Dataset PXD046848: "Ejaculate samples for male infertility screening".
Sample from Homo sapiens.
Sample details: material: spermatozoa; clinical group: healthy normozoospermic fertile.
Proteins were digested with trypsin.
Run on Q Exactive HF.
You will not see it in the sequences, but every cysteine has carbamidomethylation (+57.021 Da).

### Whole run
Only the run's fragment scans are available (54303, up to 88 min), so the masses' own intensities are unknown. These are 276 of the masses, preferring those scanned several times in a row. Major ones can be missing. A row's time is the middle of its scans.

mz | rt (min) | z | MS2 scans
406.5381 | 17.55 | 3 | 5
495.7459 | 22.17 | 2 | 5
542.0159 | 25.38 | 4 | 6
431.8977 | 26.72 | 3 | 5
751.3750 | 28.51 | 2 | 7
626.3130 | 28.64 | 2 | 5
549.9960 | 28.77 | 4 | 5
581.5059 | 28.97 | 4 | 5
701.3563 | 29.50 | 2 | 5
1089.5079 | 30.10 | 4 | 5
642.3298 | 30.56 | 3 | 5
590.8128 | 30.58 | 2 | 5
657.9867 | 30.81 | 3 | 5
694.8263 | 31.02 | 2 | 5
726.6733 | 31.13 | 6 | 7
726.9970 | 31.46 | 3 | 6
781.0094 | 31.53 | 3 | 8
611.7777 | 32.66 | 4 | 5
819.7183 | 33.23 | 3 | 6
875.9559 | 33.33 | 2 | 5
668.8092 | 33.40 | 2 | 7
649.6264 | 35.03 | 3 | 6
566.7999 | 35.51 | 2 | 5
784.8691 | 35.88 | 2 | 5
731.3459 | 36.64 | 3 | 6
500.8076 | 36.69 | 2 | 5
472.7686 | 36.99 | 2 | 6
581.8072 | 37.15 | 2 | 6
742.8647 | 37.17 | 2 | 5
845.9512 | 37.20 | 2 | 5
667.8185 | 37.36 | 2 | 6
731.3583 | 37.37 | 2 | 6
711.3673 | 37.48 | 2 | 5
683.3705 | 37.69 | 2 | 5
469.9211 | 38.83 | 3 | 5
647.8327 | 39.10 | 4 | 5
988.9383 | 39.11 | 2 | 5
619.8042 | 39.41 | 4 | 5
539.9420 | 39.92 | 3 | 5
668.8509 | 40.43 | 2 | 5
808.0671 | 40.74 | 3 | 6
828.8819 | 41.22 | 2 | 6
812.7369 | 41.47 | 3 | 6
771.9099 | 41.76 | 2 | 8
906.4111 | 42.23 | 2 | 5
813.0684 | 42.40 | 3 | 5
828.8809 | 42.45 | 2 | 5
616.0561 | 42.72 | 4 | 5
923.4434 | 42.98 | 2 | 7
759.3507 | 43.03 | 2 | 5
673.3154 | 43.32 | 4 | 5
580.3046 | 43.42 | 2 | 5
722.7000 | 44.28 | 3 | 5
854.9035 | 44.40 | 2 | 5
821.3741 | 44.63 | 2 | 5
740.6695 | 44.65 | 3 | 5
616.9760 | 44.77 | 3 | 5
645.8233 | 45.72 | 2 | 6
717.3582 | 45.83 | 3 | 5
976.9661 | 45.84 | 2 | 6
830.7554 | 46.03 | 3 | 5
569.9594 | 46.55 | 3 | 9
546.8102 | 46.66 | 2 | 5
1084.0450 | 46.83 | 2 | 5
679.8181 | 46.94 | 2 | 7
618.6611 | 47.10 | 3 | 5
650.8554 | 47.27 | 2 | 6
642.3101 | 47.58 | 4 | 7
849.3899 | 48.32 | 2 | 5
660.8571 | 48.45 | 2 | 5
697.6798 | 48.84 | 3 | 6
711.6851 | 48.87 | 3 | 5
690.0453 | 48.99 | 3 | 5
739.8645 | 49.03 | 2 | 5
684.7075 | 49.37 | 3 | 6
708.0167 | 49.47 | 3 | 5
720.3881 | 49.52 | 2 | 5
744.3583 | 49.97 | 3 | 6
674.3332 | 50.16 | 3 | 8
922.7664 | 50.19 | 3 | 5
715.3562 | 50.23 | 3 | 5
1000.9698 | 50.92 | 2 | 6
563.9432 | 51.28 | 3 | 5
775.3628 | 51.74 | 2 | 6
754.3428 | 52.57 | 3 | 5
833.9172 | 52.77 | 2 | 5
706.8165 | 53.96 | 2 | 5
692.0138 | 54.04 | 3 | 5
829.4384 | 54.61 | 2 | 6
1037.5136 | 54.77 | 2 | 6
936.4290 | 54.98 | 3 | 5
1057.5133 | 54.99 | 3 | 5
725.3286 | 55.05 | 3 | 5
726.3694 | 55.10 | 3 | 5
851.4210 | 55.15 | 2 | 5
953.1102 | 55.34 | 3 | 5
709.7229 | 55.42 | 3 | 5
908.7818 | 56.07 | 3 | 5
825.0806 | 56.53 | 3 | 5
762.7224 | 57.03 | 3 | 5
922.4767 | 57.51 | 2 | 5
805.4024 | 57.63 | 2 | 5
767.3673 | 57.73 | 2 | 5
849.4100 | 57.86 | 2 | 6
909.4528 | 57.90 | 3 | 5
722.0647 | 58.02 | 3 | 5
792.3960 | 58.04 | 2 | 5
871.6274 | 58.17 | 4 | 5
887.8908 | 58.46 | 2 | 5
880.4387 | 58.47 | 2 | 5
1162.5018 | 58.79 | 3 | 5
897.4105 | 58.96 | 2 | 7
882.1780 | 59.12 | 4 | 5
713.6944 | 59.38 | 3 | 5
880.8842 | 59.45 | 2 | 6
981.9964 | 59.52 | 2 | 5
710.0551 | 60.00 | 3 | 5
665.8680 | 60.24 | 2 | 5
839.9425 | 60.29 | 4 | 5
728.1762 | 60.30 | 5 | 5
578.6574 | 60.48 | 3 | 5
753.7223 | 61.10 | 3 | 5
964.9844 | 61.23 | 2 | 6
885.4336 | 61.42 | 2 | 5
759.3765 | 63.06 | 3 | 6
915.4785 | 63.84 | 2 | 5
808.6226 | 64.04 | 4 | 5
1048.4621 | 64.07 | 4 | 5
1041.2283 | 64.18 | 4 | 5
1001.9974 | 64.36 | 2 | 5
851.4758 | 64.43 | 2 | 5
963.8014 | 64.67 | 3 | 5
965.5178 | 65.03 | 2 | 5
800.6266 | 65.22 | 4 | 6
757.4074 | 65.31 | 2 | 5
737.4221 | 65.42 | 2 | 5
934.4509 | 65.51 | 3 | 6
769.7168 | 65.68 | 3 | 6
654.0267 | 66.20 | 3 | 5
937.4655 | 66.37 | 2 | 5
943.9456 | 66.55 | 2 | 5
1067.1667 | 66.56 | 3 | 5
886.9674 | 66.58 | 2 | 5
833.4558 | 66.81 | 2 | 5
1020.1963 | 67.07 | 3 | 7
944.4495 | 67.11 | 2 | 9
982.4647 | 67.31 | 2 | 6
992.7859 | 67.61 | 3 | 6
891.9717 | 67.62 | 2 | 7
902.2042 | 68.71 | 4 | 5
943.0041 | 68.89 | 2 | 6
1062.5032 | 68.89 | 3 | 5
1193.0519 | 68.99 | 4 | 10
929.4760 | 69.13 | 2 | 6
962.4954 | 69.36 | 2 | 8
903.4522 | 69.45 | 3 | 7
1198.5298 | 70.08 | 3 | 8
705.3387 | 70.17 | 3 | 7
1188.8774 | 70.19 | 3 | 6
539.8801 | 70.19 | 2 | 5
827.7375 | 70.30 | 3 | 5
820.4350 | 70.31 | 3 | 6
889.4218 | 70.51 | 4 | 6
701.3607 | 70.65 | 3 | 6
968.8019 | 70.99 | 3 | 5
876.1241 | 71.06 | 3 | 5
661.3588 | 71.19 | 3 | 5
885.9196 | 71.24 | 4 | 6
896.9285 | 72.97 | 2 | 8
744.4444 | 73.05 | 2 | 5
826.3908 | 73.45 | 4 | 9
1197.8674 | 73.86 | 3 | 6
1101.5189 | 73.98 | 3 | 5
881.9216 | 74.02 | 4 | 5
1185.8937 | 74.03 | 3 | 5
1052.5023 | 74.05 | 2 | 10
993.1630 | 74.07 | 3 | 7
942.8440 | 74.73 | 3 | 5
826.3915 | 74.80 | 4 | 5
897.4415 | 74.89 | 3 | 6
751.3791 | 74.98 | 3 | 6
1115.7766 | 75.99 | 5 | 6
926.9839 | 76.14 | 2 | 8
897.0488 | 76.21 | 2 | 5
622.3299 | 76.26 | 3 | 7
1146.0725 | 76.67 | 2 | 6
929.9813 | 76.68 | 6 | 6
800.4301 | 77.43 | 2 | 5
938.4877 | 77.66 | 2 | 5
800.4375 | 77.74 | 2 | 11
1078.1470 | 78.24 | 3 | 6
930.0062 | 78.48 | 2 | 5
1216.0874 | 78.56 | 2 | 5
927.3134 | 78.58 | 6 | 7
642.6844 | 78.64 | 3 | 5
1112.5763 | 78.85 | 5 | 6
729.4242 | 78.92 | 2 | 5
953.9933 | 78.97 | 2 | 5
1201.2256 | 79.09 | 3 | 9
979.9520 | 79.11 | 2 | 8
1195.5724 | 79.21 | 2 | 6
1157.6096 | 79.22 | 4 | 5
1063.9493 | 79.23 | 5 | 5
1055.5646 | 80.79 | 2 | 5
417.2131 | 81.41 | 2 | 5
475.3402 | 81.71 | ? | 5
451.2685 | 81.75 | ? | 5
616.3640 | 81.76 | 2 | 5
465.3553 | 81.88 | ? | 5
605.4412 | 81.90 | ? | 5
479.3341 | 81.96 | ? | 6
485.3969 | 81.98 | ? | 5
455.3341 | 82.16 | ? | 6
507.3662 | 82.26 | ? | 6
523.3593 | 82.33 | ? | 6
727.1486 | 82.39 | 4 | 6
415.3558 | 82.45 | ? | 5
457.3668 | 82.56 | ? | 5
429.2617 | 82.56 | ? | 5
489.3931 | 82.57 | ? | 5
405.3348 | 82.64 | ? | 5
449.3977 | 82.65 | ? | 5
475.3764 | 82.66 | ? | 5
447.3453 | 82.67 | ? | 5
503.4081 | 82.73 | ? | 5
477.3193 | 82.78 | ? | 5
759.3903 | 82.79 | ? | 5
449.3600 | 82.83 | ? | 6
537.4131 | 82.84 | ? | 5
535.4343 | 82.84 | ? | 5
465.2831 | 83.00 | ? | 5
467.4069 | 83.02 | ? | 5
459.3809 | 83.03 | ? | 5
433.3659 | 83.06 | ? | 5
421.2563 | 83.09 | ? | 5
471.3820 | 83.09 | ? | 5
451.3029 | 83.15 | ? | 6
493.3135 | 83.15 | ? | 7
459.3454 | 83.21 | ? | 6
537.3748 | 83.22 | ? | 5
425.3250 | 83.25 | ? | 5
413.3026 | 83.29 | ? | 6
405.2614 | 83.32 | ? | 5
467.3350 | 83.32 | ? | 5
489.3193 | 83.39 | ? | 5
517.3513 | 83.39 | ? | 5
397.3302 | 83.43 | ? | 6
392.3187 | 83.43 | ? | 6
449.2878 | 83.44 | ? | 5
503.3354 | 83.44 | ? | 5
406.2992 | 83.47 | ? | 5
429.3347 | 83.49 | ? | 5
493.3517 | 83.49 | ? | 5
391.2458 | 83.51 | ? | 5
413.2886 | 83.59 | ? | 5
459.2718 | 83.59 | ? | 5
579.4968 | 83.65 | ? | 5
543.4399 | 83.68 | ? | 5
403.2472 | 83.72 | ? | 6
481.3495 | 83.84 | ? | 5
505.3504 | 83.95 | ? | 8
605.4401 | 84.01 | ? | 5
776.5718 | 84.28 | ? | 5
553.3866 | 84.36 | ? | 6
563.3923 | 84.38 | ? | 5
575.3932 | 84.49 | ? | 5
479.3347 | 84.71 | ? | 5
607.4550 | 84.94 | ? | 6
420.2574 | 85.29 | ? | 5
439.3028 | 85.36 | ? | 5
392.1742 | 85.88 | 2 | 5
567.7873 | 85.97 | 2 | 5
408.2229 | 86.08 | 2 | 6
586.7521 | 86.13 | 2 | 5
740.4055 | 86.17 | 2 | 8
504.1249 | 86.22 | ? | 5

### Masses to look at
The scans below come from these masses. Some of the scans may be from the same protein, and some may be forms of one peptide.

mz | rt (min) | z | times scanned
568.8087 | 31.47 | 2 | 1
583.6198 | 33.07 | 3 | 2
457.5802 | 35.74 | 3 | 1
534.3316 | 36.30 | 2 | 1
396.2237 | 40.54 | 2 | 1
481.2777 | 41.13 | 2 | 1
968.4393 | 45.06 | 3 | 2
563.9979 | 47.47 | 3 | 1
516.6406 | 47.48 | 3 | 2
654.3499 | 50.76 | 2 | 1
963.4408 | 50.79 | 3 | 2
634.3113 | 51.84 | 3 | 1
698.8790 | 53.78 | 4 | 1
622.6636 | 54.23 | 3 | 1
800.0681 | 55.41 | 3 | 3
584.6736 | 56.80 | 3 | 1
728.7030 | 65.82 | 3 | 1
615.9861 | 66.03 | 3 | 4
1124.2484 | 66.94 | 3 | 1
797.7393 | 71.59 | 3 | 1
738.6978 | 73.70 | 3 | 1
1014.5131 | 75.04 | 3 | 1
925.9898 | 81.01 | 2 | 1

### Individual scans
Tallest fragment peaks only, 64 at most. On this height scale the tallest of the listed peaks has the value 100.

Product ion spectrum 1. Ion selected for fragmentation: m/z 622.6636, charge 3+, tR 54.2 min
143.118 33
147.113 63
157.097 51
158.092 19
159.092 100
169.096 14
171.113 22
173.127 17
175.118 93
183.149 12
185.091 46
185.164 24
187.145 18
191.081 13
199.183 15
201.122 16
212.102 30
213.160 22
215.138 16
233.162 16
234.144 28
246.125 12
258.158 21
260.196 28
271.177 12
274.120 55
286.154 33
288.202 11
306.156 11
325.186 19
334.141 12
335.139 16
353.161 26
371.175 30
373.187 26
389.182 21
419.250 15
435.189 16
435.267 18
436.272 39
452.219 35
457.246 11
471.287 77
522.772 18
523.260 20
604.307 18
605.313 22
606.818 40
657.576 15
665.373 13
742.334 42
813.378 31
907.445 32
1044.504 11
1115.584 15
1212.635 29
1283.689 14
Suggested sequence: PSWVLAPAHCYLPNLK (confidence 0.99)
Source protein: Probable inactive serine protease 37 (PRSS37, A4D1T9)
Peak assignments: {"159.092": "imm(W)", "471.287": "y4", "147.113": "y1", "157.097": "a2", "185.091": "b2", "742.334": "int(PAHCYL)", "606.818": "y10^2", "371.175": "b3", "1212.635": "y10", "260.196": "y2", "353.161": "b3-H2O", "373.187": "int(SWV)", "522.772": "y8^2", "1115.584": "y9", "1283.689": "y11", "306.156": "int(PAH)"}

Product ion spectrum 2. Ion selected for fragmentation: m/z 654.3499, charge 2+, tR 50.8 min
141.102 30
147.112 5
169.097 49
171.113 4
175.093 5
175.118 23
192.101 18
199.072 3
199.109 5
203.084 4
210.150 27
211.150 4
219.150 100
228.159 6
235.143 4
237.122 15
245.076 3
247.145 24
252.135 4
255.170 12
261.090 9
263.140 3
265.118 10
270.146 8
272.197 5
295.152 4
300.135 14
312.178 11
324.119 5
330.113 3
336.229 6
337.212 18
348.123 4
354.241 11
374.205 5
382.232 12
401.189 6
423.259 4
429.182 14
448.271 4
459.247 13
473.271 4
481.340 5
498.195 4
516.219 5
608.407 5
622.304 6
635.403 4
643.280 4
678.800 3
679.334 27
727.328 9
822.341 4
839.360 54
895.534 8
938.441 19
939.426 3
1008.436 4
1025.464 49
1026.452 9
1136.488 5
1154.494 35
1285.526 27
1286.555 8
Suggested sequence: EDPAPYLVYLK (confidence 0.90)
Source protein: Probable inactive serine protease 37 (PRSS37, A4D1T9)
Peak assignments: {"895.534": "y7", "147.112": "y1", "324.119": "b3-H2O", "448.271": "y7^2", "423.259": "y3", "635.403": "y5", "245.076": "b2"}
Likely co-fragmented peptide: FVYTPAMESVCGYFHR (3+, m/z 655.30): y1 175.118, b2 247.145, y2 312.178, y3 459.247, y4 622.304, y5 679.334, y6 839.360, b8 939.426, y8 1025.464, b9 1026.452, y9 1154.494

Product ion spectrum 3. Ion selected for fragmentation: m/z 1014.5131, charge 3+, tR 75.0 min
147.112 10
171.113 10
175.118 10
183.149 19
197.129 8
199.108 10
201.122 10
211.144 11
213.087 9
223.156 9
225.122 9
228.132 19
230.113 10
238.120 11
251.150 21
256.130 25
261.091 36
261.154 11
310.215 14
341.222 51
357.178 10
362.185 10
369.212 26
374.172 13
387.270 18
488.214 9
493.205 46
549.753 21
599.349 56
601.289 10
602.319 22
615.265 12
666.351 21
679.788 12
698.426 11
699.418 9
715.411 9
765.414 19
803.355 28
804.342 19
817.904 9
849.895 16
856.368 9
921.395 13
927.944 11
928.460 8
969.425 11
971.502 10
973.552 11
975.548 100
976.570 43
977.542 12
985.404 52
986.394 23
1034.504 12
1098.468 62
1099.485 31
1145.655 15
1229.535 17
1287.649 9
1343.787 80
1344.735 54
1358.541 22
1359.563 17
Suggested sequence: HLEGM(+15.99)SDQAIMELNLPTGIPIVYELNK (confidence 0.90)
Source protein: Phosphoglycerate mutase 2 (PGAM2, P15259)
Peak assignments: {"975.548": "y8", "985.404": "b9", "493.205": "b9^2", "369.212": "int(LPTG)", "256.130": "int(PTG)", "602.319": "int(PIVYE)", "251.150": "b2", "666.351": "y5", "549.753": "b10^2", "765.414": "y6", "1229.535": "b11", "849.895": "b15^2", "1145.655": "y10", "374.172": "int(IME)", "679.788": "b12^2", "615.265": "b11^2", "238.120": "int(PTG-H2O)", "261.154": "y2", "362.185": "b3-H2O", "357.178": "int(ELN)", "147.112": "y1", "223.156": "a2", "488.214": "int(MELN)"}

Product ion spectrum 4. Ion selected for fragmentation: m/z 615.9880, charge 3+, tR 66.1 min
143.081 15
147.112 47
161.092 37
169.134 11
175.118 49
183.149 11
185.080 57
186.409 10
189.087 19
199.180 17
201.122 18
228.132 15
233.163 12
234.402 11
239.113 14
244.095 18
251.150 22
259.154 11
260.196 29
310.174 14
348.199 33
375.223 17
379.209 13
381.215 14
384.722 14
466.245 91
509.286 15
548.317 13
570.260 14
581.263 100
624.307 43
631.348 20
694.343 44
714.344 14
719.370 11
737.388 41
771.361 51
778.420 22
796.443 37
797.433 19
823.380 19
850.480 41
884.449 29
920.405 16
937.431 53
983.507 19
Suggested sequence: PLHISTFINELDSGFR (confidence 0.99)
Source protein: Translin (TSN, Q15631)
Peak assignments: {"581.263": "y5", "466.245": "y4", "937.431": "y8", "175.118": "y1", "694.343": "y6", "161.092": "int(ST-CO)", "796.443": "b7", "348.199": "b3", "251.150": "int(LH)", "778.420": "b7-H2O", "631.348": "b6-H2O", "823.380": "y7", "189.087": "int(ST)", "201.122": "int(IS)", "920.405": "y8-NH3", "228.132": "int(IN)", "548.317": "b5", "379.209": "y3", "183.149": "a2"}

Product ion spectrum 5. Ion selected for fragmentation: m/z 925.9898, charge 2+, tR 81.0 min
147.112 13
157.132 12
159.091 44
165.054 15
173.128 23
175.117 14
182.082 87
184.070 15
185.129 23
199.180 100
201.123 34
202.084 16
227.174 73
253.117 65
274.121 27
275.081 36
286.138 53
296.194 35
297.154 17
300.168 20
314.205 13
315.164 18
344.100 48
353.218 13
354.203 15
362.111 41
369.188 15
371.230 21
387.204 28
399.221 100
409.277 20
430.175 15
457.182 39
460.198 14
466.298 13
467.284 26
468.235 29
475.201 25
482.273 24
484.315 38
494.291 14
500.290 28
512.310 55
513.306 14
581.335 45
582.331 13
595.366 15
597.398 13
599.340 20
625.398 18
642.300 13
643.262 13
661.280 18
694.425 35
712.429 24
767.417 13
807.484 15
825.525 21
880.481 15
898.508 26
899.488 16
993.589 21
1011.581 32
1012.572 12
Suggested sequence: LLGDILSLWLCNSLAY (confidence 0.98)
Source protein: Mitochondrial carrier homolog 2 (MTCH2, Q9Y6C9)
Peak assignments: {"199.180": "a2", "399.221": "b4", "182.082": "y1", "227.174": "b2", "253.117": "y2", "512.310": "b5", "286.138": "int(LGD)", "344.100": "int(CNS-H2O)", "159.091": "imm(W)", "362.111": "int(CNS)", "484.315": "a5", "296.194": "int(ILS-H2O)", "694.425": "b7-H2O", "1011.581": "b9", "387.204": "int(SLW)", "500.290": "int(LSLW)", "712.429": "b7", "371.230": "a4", "993.589": "b9-H2O", "315.164": "int(NSL)", "625.398": "b6", "297.154": "int(NSL-H2O)", "807.484": "b8-H2O", "460.198": "int(WLC)", "494.291": "b5-H2O", "597.398": "a6", "314.205": "int(ILS)"}

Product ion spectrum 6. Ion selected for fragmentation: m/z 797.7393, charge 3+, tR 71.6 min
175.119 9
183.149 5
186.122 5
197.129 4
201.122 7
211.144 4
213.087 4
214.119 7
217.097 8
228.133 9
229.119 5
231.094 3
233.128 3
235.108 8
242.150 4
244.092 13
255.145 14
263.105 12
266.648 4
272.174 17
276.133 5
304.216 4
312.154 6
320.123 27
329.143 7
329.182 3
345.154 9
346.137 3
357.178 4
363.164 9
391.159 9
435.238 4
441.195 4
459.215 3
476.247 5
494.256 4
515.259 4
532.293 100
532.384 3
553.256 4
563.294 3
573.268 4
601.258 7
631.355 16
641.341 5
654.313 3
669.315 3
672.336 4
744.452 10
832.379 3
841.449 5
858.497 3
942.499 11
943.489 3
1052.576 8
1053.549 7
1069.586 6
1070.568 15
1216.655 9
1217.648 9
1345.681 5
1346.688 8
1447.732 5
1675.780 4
Suggested sequence: FDGALNVDLTEFQT(-18.01)NLVPYPR (confidence 0.55); else FDGALNVDLTE(-18.01)FQTNLVPYPR (confidence 0.15); else FDGALNVDLT(-18.01)EFQTNLVPYPR (confidence 0.10)
Same sequence; the site is what is uncertain.
Source protein: Tubulin alpha-3C chain (TUBA3C, P0DPH7) (or a close relative), if the peptide is right
Peak assignments, assuming the first: {"532.293": "y4", "320.123": "b3", "272.174": "y2", "631.355": "y5", "255.145": "y2-NH3", "244.092": "int(DGA)", "263.105": "b2", "744.452": "y6", "1217.648": "y10 13C", "391.159": "b4", "1216.655": "y10", "175.119": "y1", "235.108": "a2", "1052.576": "y9-NH3", "214.119": "int(NV)", "601.258": "b6-NH3", "1069.586": "y9", "841.449": "y7-NH3", "229.119": "int(DL)", "1345.681": "y11", "357.178": "int(DGAL)", "242.150": "int(GAL)", "435.238": "y3", "515.259": "y4-NH3", "266.648": "y4^2", "197.129": "int(VP)", "459.215": "int(DLTE)", "858.497": "y7", "832.379": "b8"}

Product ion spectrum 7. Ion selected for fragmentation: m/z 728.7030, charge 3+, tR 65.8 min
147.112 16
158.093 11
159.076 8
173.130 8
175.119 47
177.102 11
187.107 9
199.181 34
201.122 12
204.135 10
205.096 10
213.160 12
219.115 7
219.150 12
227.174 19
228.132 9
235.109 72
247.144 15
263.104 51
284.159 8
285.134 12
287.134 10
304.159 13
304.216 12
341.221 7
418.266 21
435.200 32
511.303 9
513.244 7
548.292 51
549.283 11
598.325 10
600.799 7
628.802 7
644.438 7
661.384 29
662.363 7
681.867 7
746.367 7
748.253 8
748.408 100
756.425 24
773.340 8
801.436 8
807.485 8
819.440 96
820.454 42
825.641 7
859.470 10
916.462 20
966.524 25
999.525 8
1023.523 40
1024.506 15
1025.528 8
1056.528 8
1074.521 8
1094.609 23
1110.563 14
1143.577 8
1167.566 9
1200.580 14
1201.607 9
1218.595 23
Suggested sequence: LIFHSFGGGTGSGFASLLMER (confidence 0.99)
Source protein: Tubulin alpha-3C chain (TUBA3C, P0DPH7) (or a close relative)
Peak assignments: {"748.408": "y6", "819.440": "y7", "235.109": "int(SF)", "548.292": "y4", "175.119": "y1", "1023.523": "y9", "199.181": "a2", "435.200": "y3", "966.524": "y8", "1218.595": "b13", "916.462": "b9", "227.174": "b2", "1110.563": "y10", "1200.580": "b13-H2O", "304.159": "y2", "201.122": "int(SL)", "285.134": "int(FH)", "158.093": "y1-NH3", "177.102": "int(FG-CO)", "287.134": "y2-NH3", "205.096": "int(FG)", "598.325": "b5", "1167.566": "y11", "511.303": "b4", "801.436": "y7-H2O", "1056.528": "b11-H2O", "159.076": "int(GT)", "1074.521": "b11", "1143.577": "b12-H2O", "600.799": "b13-H2O^2"}

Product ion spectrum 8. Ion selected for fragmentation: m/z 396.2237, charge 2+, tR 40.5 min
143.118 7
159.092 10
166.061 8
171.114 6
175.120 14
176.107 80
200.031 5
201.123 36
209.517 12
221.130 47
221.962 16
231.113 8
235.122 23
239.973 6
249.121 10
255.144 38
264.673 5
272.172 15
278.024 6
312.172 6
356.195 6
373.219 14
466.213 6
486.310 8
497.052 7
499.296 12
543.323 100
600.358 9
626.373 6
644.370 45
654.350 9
Suggested sequence: FTGLTPR (confidence 0.99)
Source protein: Mitochondrial carrier homolog 2 (MTCH2, Q9Y6C9)
Peak assignments: {"543.323": "y5", "221.130": "a2", "644.370": "y6", "255.144": "y2-NH3", "272.172": "y2", "373.219": "y3", "175.120": "y1", "249.121": "b2", "231.113": "b2-H2O", "486.310": "y4", "143.118": "int(GL-CO)", "626.373": "y6-H2O", "356.195": "y3-NH3", "171.114": "int(GL)"}

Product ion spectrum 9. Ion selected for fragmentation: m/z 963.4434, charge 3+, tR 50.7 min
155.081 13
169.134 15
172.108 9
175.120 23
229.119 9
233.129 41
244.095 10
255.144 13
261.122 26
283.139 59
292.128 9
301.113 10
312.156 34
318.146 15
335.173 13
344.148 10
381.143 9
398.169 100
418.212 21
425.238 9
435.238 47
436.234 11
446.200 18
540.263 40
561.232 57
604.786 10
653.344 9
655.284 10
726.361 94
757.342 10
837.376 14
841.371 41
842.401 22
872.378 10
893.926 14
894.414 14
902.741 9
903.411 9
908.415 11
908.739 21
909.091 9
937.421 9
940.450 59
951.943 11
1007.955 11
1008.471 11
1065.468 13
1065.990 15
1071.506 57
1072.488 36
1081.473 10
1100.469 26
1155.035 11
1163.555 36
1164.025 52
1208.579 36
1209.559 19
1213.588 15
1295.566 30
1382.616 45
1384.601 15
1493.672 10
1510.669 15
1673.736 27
Suggested sequence: YPGQDPVDLDIYQSSHMVDYQPYR picked at isotope +2 (confidence 0.99)
Source protein: Protein SPMIP9 (SPMIP9, Q96LM6)
Peak assignments: {"398.169": "int(PGQD)", "726.361": "y5", "283.139": "int(PGQ)", "940.450": "y7", "561.232": "b5", "1071.506": "y8", "435.238": "y3", "1382.616": "y11", "841.371": "y6", "233.129": "a2", "540.263": "int(PVDLD)", "1072.488": "b19-NH3^2", "1163.555": "y19^2", "312.156": "int(DPV)", "1295.566": "y10", "1673.736": "y13", "261.122": "b2", "1100.469": "b10", "175.120": "y1", "418.212": "y3-NH3", "446.200": "b4", "1510.669": "y12", "1213.588": "b11", "318.146": "b3", "837.376": "y13^2", "893.926": "y14^2", "1065.468": "y17^2", "155.081": "int(PG)", "908.415": "b16^2", "1007.955": "y16^2", "1155.035": "y19-NH3^2", "1493.672": "y12-NH3", "344.148": "int(DLD)", "604.786": "y9^2", "872.378": "b8", "244.095": "int(QD)", "757.342": "b7", "301.113": "int(GQD)", "425.238": "int(PVDL)", "229.119": "int(DL)", "292.128": "int(YQ)"}

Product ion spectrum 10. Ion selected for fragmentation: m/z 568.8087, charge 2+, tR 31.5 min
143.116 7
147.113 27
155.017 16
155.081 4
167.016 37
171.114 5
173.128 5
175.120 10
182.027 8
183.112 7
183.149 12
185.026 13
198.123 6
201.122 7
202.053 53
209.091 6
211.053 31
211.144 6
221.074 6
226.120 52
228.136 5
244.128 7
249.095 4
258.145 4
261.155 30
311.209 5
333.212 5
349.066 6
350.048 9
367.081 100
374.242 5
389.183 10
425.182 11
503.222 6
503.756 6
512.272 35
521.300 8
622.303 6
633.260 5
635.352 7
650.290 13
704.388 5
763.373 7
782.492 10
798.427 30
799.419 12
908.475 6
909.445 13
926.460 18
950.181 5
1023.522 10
Suggested sequence: IPQYNFINK (confidence 0.99)
Source protein: Protein SPMIP2 (SPMIP2, Q96LM5)
Peak assignments: {"512.272": "y8^2", "798.427": "y6", "261.155": "y2", "147.113": "y1", "926.460": "y7", "650.290": "int(PQYNF)", "909.445": "y7-NH3", "183.149": "a2", "425.182": "int(YNF)", "389.183": "int(PQY)", "1023.522": "y8", "521.300": "y4", "763.373": "b6", "244.128": "y2-NH3", "635.352": "y5", "211.144": "b2", "503.756": "y8-NH3^2", "503.222": "int(PQYN)", "311.209": "a3", "374.242": "y3"}

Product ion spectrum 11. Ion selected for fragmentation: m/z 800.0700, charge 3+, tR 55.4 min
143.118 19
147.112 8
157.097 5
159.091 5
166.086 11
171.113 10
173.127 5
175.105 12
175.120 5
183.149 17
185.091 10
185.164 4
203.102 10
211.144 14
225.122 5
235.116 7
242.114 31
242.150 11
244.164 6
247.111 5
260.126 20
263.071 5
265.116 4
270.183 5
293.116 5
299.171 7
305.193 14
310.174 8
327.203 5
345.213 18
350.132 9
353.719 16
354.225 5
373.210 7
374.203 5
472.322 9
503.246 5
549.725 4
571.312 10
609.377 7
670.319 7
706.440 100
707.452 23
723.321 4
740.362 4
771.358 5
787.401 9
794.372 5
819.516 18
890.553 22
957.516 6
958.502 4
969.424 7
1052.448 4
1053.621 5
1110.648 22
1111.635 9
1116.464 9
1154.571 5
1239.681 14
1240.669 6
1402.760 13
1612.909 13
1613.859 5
Suggested sequence: LQGIEVGHFMGGDVGIYTNVYK picked at isotope +1 (confidence 0.85)
Source protein: Probable inactive serine protease 37 (PRSS37, A4D1T9)
Peak assignments: {"242.150": "b2", "787.401": "y6", "310.174": "y2", "147.112": "y1", "299.171": "b3", "957.516": "y8", "225.122": "b2-NH3", "1154.571": "y10-NH3", "740.362": "b15-H2O^2"}

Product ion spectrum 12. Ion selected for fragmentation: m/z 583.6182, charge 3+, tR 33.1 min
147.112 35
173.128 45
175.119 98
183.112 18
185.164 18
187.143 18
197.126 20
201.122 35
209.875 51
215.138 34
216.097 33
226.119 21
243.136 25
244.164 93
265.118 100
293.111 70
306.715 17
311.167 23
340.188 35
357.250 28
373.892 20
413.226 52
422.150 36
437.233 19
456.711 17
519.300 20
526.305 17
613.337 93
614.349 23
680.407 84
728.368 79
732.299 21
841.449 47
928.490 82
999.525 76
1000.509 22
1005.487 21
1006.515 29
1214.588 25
Suggested sequence: YEELSQASLDSITHR (confidence 0.99)
Source protein: Protein SPMIP2 (SPMIP2, Q96LM5)
Peak assignments: {"265.118": "a2", "175.119": "y1", "613.337": "y5", "928.490": "y8", "728.368": "y6", "999.525": "y9", "293.111": "b2", "413.226": "y3", "841.449": "y7", "173.128": "int(LS-CO)", "422.150": "b3", "201.122": "int(LS)", "215.138": "int(IT)", "216.097": "int(SQ)", "197.126": "int(IT-H2O)", "183.112": "int(LS-H2O)", "187.143": "int(IT-CO)", "526.305": "y4"}

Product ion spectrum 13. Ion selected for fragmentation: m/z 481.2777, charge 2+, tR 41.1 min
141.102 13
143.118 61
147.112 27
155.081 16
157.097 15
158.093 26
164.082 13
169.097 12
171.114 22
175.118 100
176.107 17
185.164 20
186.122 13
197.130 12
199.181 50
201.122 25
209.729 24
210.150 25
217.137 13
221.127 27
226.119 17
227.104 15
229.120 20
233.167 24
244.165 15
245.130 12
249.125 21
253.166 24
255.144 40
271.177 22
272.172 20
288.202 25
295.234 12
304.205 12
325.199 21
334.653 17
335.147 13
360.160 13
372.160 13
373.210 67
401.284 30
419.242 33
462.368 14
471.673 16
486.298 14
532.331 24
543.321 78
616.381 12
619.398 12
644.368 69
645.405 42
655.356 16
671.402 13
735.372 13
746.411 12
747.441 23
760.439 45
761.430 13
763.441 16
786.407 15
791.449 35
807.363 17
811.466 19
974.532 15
Against scan 8, the neutral mass is about 170.11 Da heavier. Recurring here: that scan's y1, y2, y4, y5 and y6.
Suggested sequence: GLFTGLTPR (confidence 0.99)
Source protein: Mitochondrial carrier homolog 2 (MTCH2, Q9Y6C9)
Peak assignments: {"175.118": "y1", "543.321": "y5", "644.368": "y6", "373.210": "int(TGLT)", "143.118": "a2", "255.144": "y2-NH3", "791.449": "y7", "158.093": "y1-NH3", "171.114": "b2", "272.172": "y2", "486.298": "y4"}

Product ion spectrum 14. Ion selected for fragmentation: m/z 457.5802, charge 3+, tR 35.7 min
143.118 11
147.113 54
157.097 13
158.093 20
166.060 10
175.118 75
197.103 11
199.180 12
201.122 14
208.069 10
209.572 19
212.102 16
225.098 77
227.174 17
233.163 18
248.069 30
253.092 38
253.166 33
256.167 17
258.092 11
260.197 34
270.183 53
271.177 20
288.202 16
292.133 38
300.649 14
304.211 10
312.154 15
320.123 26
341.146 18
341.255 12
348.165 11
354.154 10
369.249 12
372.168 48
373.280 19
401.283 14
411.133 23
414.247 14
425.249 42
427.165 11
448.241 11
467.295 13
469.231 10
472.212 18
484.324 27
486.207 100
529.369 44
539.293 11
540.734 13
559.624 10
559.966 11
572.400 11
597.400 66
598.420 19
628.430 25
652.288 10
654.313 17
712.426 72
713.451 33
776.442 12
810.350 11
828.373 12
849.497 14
Suggested sequence: SHFNPCVGVLIK (confidence 0.99)
Source protein: Probable inactive serine protease 37 (PRSS37, A4D1T9)
Peak assignments: {"486.207": "b4", "225.098": "b2", "147.113": "y1", "270.183": "int(GVL)", "372.168": "b3", "529.369": "y5", "292.133": "b5^2", "260.197": "y2", "373.280": "y3", "256.167": "int(VGV)", "369.249": "int(VGVL)", "197.103": "a2", "354.154": "b3-H2O"}

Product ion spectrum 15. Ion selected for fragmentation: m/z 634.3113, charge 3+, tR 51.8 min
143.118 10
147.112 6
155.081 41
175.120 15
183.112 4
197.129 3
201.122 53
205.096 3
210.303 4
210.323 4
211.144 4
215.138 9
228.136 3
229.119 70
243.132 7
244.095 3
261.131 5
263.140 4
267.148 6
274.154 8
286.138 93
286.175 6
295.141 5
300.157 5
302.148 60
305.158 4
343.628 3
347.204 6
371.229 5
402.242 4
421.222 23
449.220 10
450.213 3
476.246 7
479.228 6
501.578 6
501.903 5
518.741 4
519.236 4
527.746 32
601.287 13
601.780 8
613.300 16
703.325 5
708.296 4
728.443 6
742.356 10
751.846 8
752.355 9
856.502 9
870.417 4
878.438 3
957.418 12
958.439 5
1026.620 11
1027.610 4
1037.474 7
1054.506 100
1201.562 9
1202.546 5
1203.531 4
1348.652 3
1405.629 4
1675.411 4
Suggested sequence: DLGLPGFFPSQEHEATR (confidence 0.99)
Source protein: Protein SPMIP9 (SPMIP9, Q96LM6)
Peak assignments: {"1054.506": "y9", "286.138": "b3", "229.119": "b2", "302.148": "int(PGF)", "201.122": "a2", "155.081": "int(PG)", "527.746": "y9^2", "613.300": "y5", "175.120": "y1", "601.287": "y10^2", "742.356": "y6", "449.220": "int(PGFF)", "1201.562": "y10", "751.846": "y13^2", "1037.474": "y9-NH3", "476.246": "y4", "479.228": "y8^2", "347.204": "y3", "703.325": "y12^2", "708.296": "int(PSQEHE)", "1405.629": "y12", "519.236": "y9-NH3^2", "211.144": "int(LP)", "870.417": "y7", "518.741": "y9-H2O^2", "205.096": "int(GF)", "1348.652": "y11"}

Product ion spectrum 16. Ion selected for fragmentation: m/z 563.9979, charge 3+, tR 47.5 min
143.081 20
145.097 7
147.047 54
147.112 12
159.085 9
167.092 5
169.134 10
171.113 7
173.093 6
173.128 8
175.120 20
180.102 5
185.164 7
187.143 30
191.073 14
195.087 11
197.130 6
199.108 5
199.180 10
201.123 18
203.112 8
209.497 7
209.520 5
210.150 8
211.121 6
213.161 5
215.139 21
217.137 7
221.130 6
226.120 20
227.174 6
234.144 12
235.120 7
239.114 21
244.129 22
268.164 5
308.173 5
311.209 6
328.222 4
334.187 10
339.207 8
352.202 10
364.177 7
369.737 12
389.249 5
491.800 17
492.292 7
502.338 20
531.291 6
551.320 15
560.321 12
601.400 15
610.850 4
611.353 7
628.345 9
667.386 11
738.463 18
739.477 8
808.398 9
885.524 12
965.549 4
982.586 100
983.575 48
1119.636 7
Suggested sequence: AATLITHPFHVITLR (confidence 0.99)
Source protein: Mitochondrial carrier homolog 2 (MTCH2, Q9Y6C9)
Peak assignments: {"982.586": "y8", "187.143": "int(TL-CO)", "244.129": "b3", "239.114": "int(TH)", "215.139": "int(TL)", "502.338": "y4", "226.120": "b3-H2O", "143.081": "b2", "175.120": "y1", "738.463": "y6", "491.800": "y8^2", "601.400": "y5", "551.320": "y9-H2O^2", "885.524": "y7", "560.321": "y9^2", "369.737": "y6^2", "667.386": "y11^2", "199.180": "int(LI-CO)", "339.207": "b4-H2O", "1119.636": "y9", "185.164": "int(VI-CO)", "235.120": "int(HP)", "145.097": "int(AT-CO)", "197.130": "int(TL-H2O)", "227.174": "int(LI)", "173.093": "int(AT)", "211.121": "int(TH-CO)", "213.161": "int(VI)", "389.249": "y3", "965.549": "y8-NH3", "610.850": "y10^2", "328.222": "int(TLI)"}

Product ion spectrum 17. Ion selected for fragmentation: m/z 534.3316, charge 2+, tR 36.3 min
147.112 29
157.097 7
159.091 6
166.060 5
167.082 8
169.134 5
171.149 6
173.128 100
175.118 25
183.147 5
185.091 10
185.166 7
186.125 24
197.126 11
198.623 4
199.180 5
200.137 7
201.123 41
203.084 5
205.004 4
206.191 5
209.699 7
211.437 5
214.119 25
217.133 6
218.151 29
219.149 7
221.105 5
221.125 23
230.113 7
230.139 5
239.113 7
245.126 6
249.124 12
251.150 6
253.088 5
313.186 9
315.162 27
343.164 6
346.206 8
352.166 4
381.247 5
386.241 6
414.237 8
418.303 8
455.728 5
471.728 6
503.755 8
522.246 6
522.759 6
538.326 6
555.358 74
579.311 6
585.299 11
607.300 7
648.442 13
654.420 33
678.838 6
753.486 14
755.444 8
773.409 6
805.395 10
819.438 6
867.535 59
Suggested sequence: TVNVVPVIAR (confidence 0.99)
Source protein: Septin-12 (SEPTIN12, Q8IYM1)
Peak assignments: {"173.128": "a2", "555.358": "y5", "867.535": "y8", "201.123": "b2", "654.420": "y6", "315.162": "b3", "175.118": "y1", "214.119": "int(VN)", "753.486": "y7", "197.126": "int(VP)", "313.186": "int(VNV)", "414.237": "b4", "538.326": "y5-NH3", "381.247": "int(PVIA)", "169.134": "int(VP-CO)"}

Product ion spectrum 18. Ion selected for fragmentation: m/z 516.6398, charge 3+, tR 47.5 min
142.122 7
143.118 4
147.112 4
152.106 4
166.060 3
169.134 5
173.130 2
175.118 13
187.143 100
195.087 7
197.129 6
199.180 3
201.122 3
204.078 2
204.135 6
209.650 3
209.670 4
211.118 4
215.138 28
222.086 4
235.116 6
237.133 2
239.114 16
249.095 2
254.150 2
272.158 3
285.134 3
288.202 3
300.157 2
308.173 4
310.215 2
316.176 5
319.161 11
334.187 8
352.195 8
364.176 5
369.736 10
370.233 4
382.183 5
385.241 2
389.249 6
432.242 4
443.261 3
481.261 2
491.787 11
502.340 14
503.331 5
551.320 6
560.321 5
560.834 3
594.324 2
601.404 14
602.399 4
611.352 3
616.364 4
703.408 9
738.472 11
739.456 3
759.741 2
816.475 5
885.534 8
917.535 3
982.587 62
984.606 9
Relative to scan 16, the neutral mass is about 142.07 Da lighter. Recurring here: scan 16's y4, y5, y6, y6^2, y7, y8, y8^2 and y9^2.
Suggested sequence: TLITHPFHVITLR (confidence 0.99)
Source protein: Mitochondrial carrier homolog 2 (MTCH2, Q9Y6C9)
Peak assignments: {"187.143": "a2", "982.587": "y8", "215.138": "b2", "239.114": "int(TH)", "601.404": "y5", "502.340": "y4", "175.118": "y1", "491.787": "y8^2", "738.472": "y6", "369.736": "y6^2", "885.534": "y7", "352.195": "int(ITH)", "334.187": "int(ITH-H2O)", "235.116": "int(HP)", "551.320": "y9-H2O^2", "389.249": "y3", "197.129": "b2-H2O", "382.183": "int(HPF)", "560.321": "y9^2", "211.118": "int(TH-CO)", "443.261": "y7^2", "285.134": "int(FH)", "288.202": "y2", "310.215": "b3-H2O", "237.133": "int(HV)"}

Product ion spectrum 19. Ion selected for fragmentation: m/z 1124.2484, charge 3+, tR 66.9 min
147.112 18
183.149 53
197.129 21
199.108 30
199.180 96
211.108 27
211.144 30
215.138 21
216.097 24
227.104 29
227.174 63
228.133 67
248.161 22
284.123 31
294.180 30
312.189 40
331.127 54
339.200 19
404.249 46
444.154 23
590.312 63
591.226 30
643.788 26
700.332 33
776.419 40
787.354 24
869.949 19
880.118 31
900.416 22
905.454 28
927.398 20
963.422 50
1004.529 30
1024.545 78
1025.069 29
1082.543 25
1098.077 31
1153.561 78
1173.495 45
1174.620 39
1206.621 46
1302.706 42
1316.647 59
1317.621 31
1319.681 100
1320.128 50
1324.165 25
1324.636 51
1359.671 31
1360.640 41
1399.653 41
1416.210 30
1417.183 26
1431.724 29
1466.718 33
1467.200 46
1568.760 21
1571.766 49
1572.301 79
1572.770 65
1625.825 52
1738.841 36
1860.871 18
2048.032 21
Suggested sequence: VQPLTLATTNVRPGTVCLLSGLDWSQENSGR picked at isotope +1 (confidence 0.60)
Source protein: Probable inactive serine protease 37 (PRSS37, A4D1T9), if the peptide is right
Peak assignments: {"228.133": "b2", "963.422": "y8", "1466.718": "y27^2", "1359.671": "y25^2", "1416.210": "y26^2", "211.108": "b2-NH3", "1324.165": "y24^2"}

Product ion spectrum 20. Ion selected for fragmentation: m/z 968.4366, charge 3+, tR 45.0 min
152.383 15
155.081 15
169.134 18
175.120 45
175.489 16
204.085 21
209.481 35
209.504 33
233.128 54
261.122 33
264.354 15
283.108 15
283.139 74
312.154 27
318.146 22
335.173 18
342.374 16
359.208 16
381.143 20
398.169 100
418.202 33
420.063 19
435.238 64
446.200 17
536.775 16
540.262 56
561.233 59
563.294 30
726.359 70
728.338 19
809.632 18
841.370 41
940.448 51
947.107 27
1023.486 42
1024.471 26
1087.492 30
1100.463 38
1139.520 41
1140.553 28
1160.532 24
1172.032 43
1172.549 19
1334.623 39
Suggested sequence: YPGQDPVDLDIYQ(+0.98)SSHM(+15.99)VDYQPYR (confidence 0.45); else YPGQDPVDLDIYQSSHM(+15.99)VDYQPYR picked at isotope +1 (confidence 0.45)
Either deamidation, or the instrument picked a heavier isotope.
Source protein: Protein SPMIP9 (SPMIP9, Q96LM6)
Peak assignments, assuming the first: {"398.169": "int(PGQD)", "283.139": "int(PGQ)", "726.359": "y5", "435.238": "y3", "561.233": "b5", "233.128": "a2", "940.448": "y7", "175.120": "y1", "1172.032": "y19^2", "1023.486": "y8-CH4SO", "841.370": "y6", "1334.623": "y11-CH4SO", "418.202": "y3-NH3", "261.122": "b2", "563.294": "y4", "1087.492": "y8", "312.154": "int(DPV)", "947.107": "parent-CH4SO^3", "318.146": "b3", "446.200": "b4", "155.081": "int(PG)"}

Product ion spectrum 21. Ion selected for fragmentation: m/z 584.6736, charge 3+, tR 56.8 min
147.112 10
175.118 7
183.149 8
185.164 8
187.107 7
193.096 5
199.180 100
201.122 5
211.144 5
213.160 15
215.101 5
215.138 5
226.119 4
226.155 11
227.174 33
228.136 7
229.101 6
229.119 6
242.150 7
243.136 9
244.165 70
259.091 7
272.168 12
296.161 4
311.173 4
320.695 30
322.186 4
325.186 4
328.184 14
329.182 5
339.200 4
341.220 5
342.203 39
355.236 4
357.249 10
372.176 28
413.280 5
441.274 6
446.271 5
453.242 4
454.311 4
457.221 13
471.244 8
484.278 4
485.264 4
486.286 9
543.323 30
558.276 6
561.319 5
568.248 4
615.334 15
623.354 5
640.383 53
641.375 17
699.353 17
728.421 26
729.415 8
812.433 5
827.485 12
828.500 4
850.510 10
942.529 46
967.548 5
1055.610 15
Suggested sequence: VLIQVGYEPLPPTIGR (confidence 0.90)
Source protein: Mitochondrial carrier homolog 2 (MTCH2, Q9Y6C9)
Peak assignments: {"640.383": "y6", "320.695": "y6^2", "543.323": "y5", "213.160": "b2", "272.168": "y5^2", "850.510": "y8", "185.164": "a2", "175.118": "y1", "623.354": "y6-NH3", "341.220": "int(IQV)", "446.271": "y4", "296.161": "int(PPT)", "454.311": "b4", "355.236": "int(LIQ)"}
Likely co-fragmented peptide: ILDVLEEIPK (2+, m/z 584.85): y1 147.112, b2 227.174, y2 244.165, b3 342.203, y3 357.249, b4 441.274, y5 615.334, y6 728.421, y7 827.485

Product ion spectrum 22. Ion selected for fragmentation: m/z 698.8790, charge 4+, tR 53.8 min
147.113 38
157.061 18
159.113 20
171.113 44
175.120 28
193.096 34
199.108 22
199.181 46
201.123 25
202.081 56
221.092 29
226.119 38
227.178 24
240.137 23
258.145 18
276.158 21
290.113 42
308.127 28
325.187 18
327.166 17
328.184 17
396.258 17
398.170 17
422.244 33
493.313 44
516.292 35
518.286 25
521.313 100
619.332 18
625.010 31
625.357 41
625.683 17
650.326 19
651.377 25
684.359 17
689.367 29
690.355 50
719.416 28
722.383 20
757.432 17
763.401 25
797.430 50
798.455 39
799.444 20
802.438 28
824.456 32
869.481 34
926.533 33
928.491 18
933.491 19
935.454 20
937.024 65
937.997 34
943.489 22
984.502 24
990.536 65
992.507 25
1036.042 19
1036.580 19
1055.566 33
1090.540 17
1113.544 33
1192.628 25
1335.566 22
Suggested sequence: SNPPGLGVPTPQTLQLHSLTHVIEEK (confidence 0.90)
Source protein: Septin-12 (SEPTIN12, Q8IYM1)
Peak assignments: {"937.024": "y16^2", "202.081": "b2", "147.113": "y1", "516.292": "y13^3", "869.481": "b17^2", "1055.566": "y9", "824.456": "y14^2", "625.010": "y16^3", "1192.628": "y10", "518.286": "y4", "276.158": "y2", "722.383": "b8", "1036.042": "y18^2", "928.491": "y16-NH3^2", "258.145": "y2-H2O", "325.187": "int(PGLG)", "327.166": "int(TPQ)"}

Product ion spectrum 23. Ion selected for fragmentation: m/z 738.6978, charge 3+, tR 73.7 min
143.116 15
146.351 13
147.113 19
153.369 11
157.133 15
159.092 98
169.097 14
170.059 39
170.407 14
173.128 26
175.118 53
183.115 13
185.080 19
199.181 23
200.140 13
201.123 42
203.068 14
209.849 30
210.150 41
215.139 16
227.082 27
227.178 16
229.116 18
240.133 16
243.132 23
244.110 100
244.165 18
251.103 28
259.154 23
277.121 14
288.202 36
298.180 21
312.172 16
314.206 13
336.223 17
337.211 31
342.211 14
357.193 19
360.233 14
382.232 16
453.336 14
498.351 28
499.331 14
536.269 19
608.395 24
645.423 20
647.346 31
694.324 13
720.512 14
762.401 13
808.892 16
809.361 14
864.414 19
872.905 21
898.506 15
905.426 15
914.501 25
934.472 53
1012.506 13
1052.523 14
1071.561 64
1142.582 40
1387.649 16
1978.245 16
Suggested sequence: WGIIEVENMAHCEFPLLR (confidence 0.99)
Source protein: Septin-12 (SEPTIN12, Q8IYM1)
Peak assignments: {"244.110": "b2", "159.092": "imm(W)", "1071.561": "y8", "175.118": "y1", "934.472": "y7", "1142.582": "y9", "288.202": "y2", "872.905": "y14^2", "357.193": "b3", "536.269": "y8^2", "864.414": "y14-NH3^2", "1387.649": "y11", "694.324": "y11^2"}

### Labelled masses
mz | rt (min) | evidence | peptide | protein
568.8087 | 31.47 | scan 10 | IPQYNFINK | SPMIP2
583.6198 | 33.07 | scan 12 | YEELSQASLDSITHR | SPMIP2
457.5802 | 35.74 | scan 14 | SHFNPCVGVLIK | PRSS37
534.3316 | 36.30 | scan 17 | TVNVVPVIAR | SEPTIN12
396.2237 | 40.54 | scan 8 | FTGLTPR | MTCH2
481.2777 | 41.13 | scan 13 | GLFTGLTPR | MTCH2
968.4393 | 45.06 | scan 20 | YPGQDPVDLDIYQ(+0.98)SSHM(+15.99)VDYQPYR (uncertain) | SPMIP9
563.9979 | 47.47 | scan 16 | AATLITHPFHVITLR | MTCH2
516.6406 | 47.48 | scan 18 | TLITHPFHVITLR | MTCH2
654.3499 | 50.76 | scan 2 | EDPAPYLVYLK | PRSS37
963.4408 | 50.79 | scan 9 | YPGQDPVDLDIYQSSHMVDYQPYR picked at isotope +2 | SPMIP9
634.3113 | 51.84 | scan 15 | DLGLPGFFPSQEHEATR | SPMIP9
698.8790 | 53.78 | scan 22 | SNPPGLGVPTPQTLQLHSLTHVIEEK | SEPTIN12
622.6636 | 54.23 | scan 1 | PSWVLAPAHCYLPNLK | PRSS37
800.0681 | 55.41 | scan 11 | LQGIEVGHFMGGDVGIYTNVYK picked at isotope +1 | PRSS37
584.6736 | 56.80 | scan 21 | VLIQVGYEPLPPTIGR | MTCH2
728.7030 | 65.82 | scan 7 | LIFHSFGGGTGSGFASLLMER | TUBA3C (or a close relative)
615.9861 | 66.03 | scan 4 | PLHISTFINELDSGFR | TSN
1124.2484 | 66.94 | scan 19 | VQPLTLATTNVRPGTVCLLSGLDWSQENSGR picked at isotope +1 (uncertain) | PRSS37, if the peptide is right
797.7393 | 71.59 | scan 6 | FDGALNVDLTEFQT(-18.01)NLVPYPR (uncertain) | TUBA3C (or a close relative), if the peptide is right
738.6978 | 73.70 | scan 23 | WGIIEVENMAHCEFPLLR | SEPTIN12
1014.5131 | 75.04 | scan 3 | HLEGM(+15.99)SDQAIMELNLPTGIPIVYELNK | PGAM2
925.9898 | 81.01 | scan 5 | LLGDILSLWLCNSLAY | MTCH2

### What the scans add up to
- Scans 1, 2, 11 and 14: 4 peptides of Probable inactive serine protease 37 (PRSS37, A4D1T9). These scans cover residues 24-62 and 202-223 of its 235 residues. Scan 19 may belong here too.
- Scans 5, 8, 13, 16, 18 and 21: 6 peptides of Mitochondrial carrier homolog 2 (MTCH2, Q9Y6C9). These scans cover residues 26-41, 69-77, 133-147 and 186-201 of its 303 residues.
- Scans 9, 15 and 20: 2 peptides of Protein SPMIP9 (SPMIP9, Q96LM6). These scans cover residues 6-29 and 80-96 of its 180 residues.
- Scans 10 and 12: 2 peptides of Protein SPMIP2 (SPMIP2, Q96LM5). These scans cover residues 81-89 and 100-114 of its 186 residues.
- Scans 17, 22 and 23: 3 peptides of Septin-12 (SEPTIN12, Q8IYM1). These scans cover residues 77-102, 186-195 and 270-287 of its 358 residues.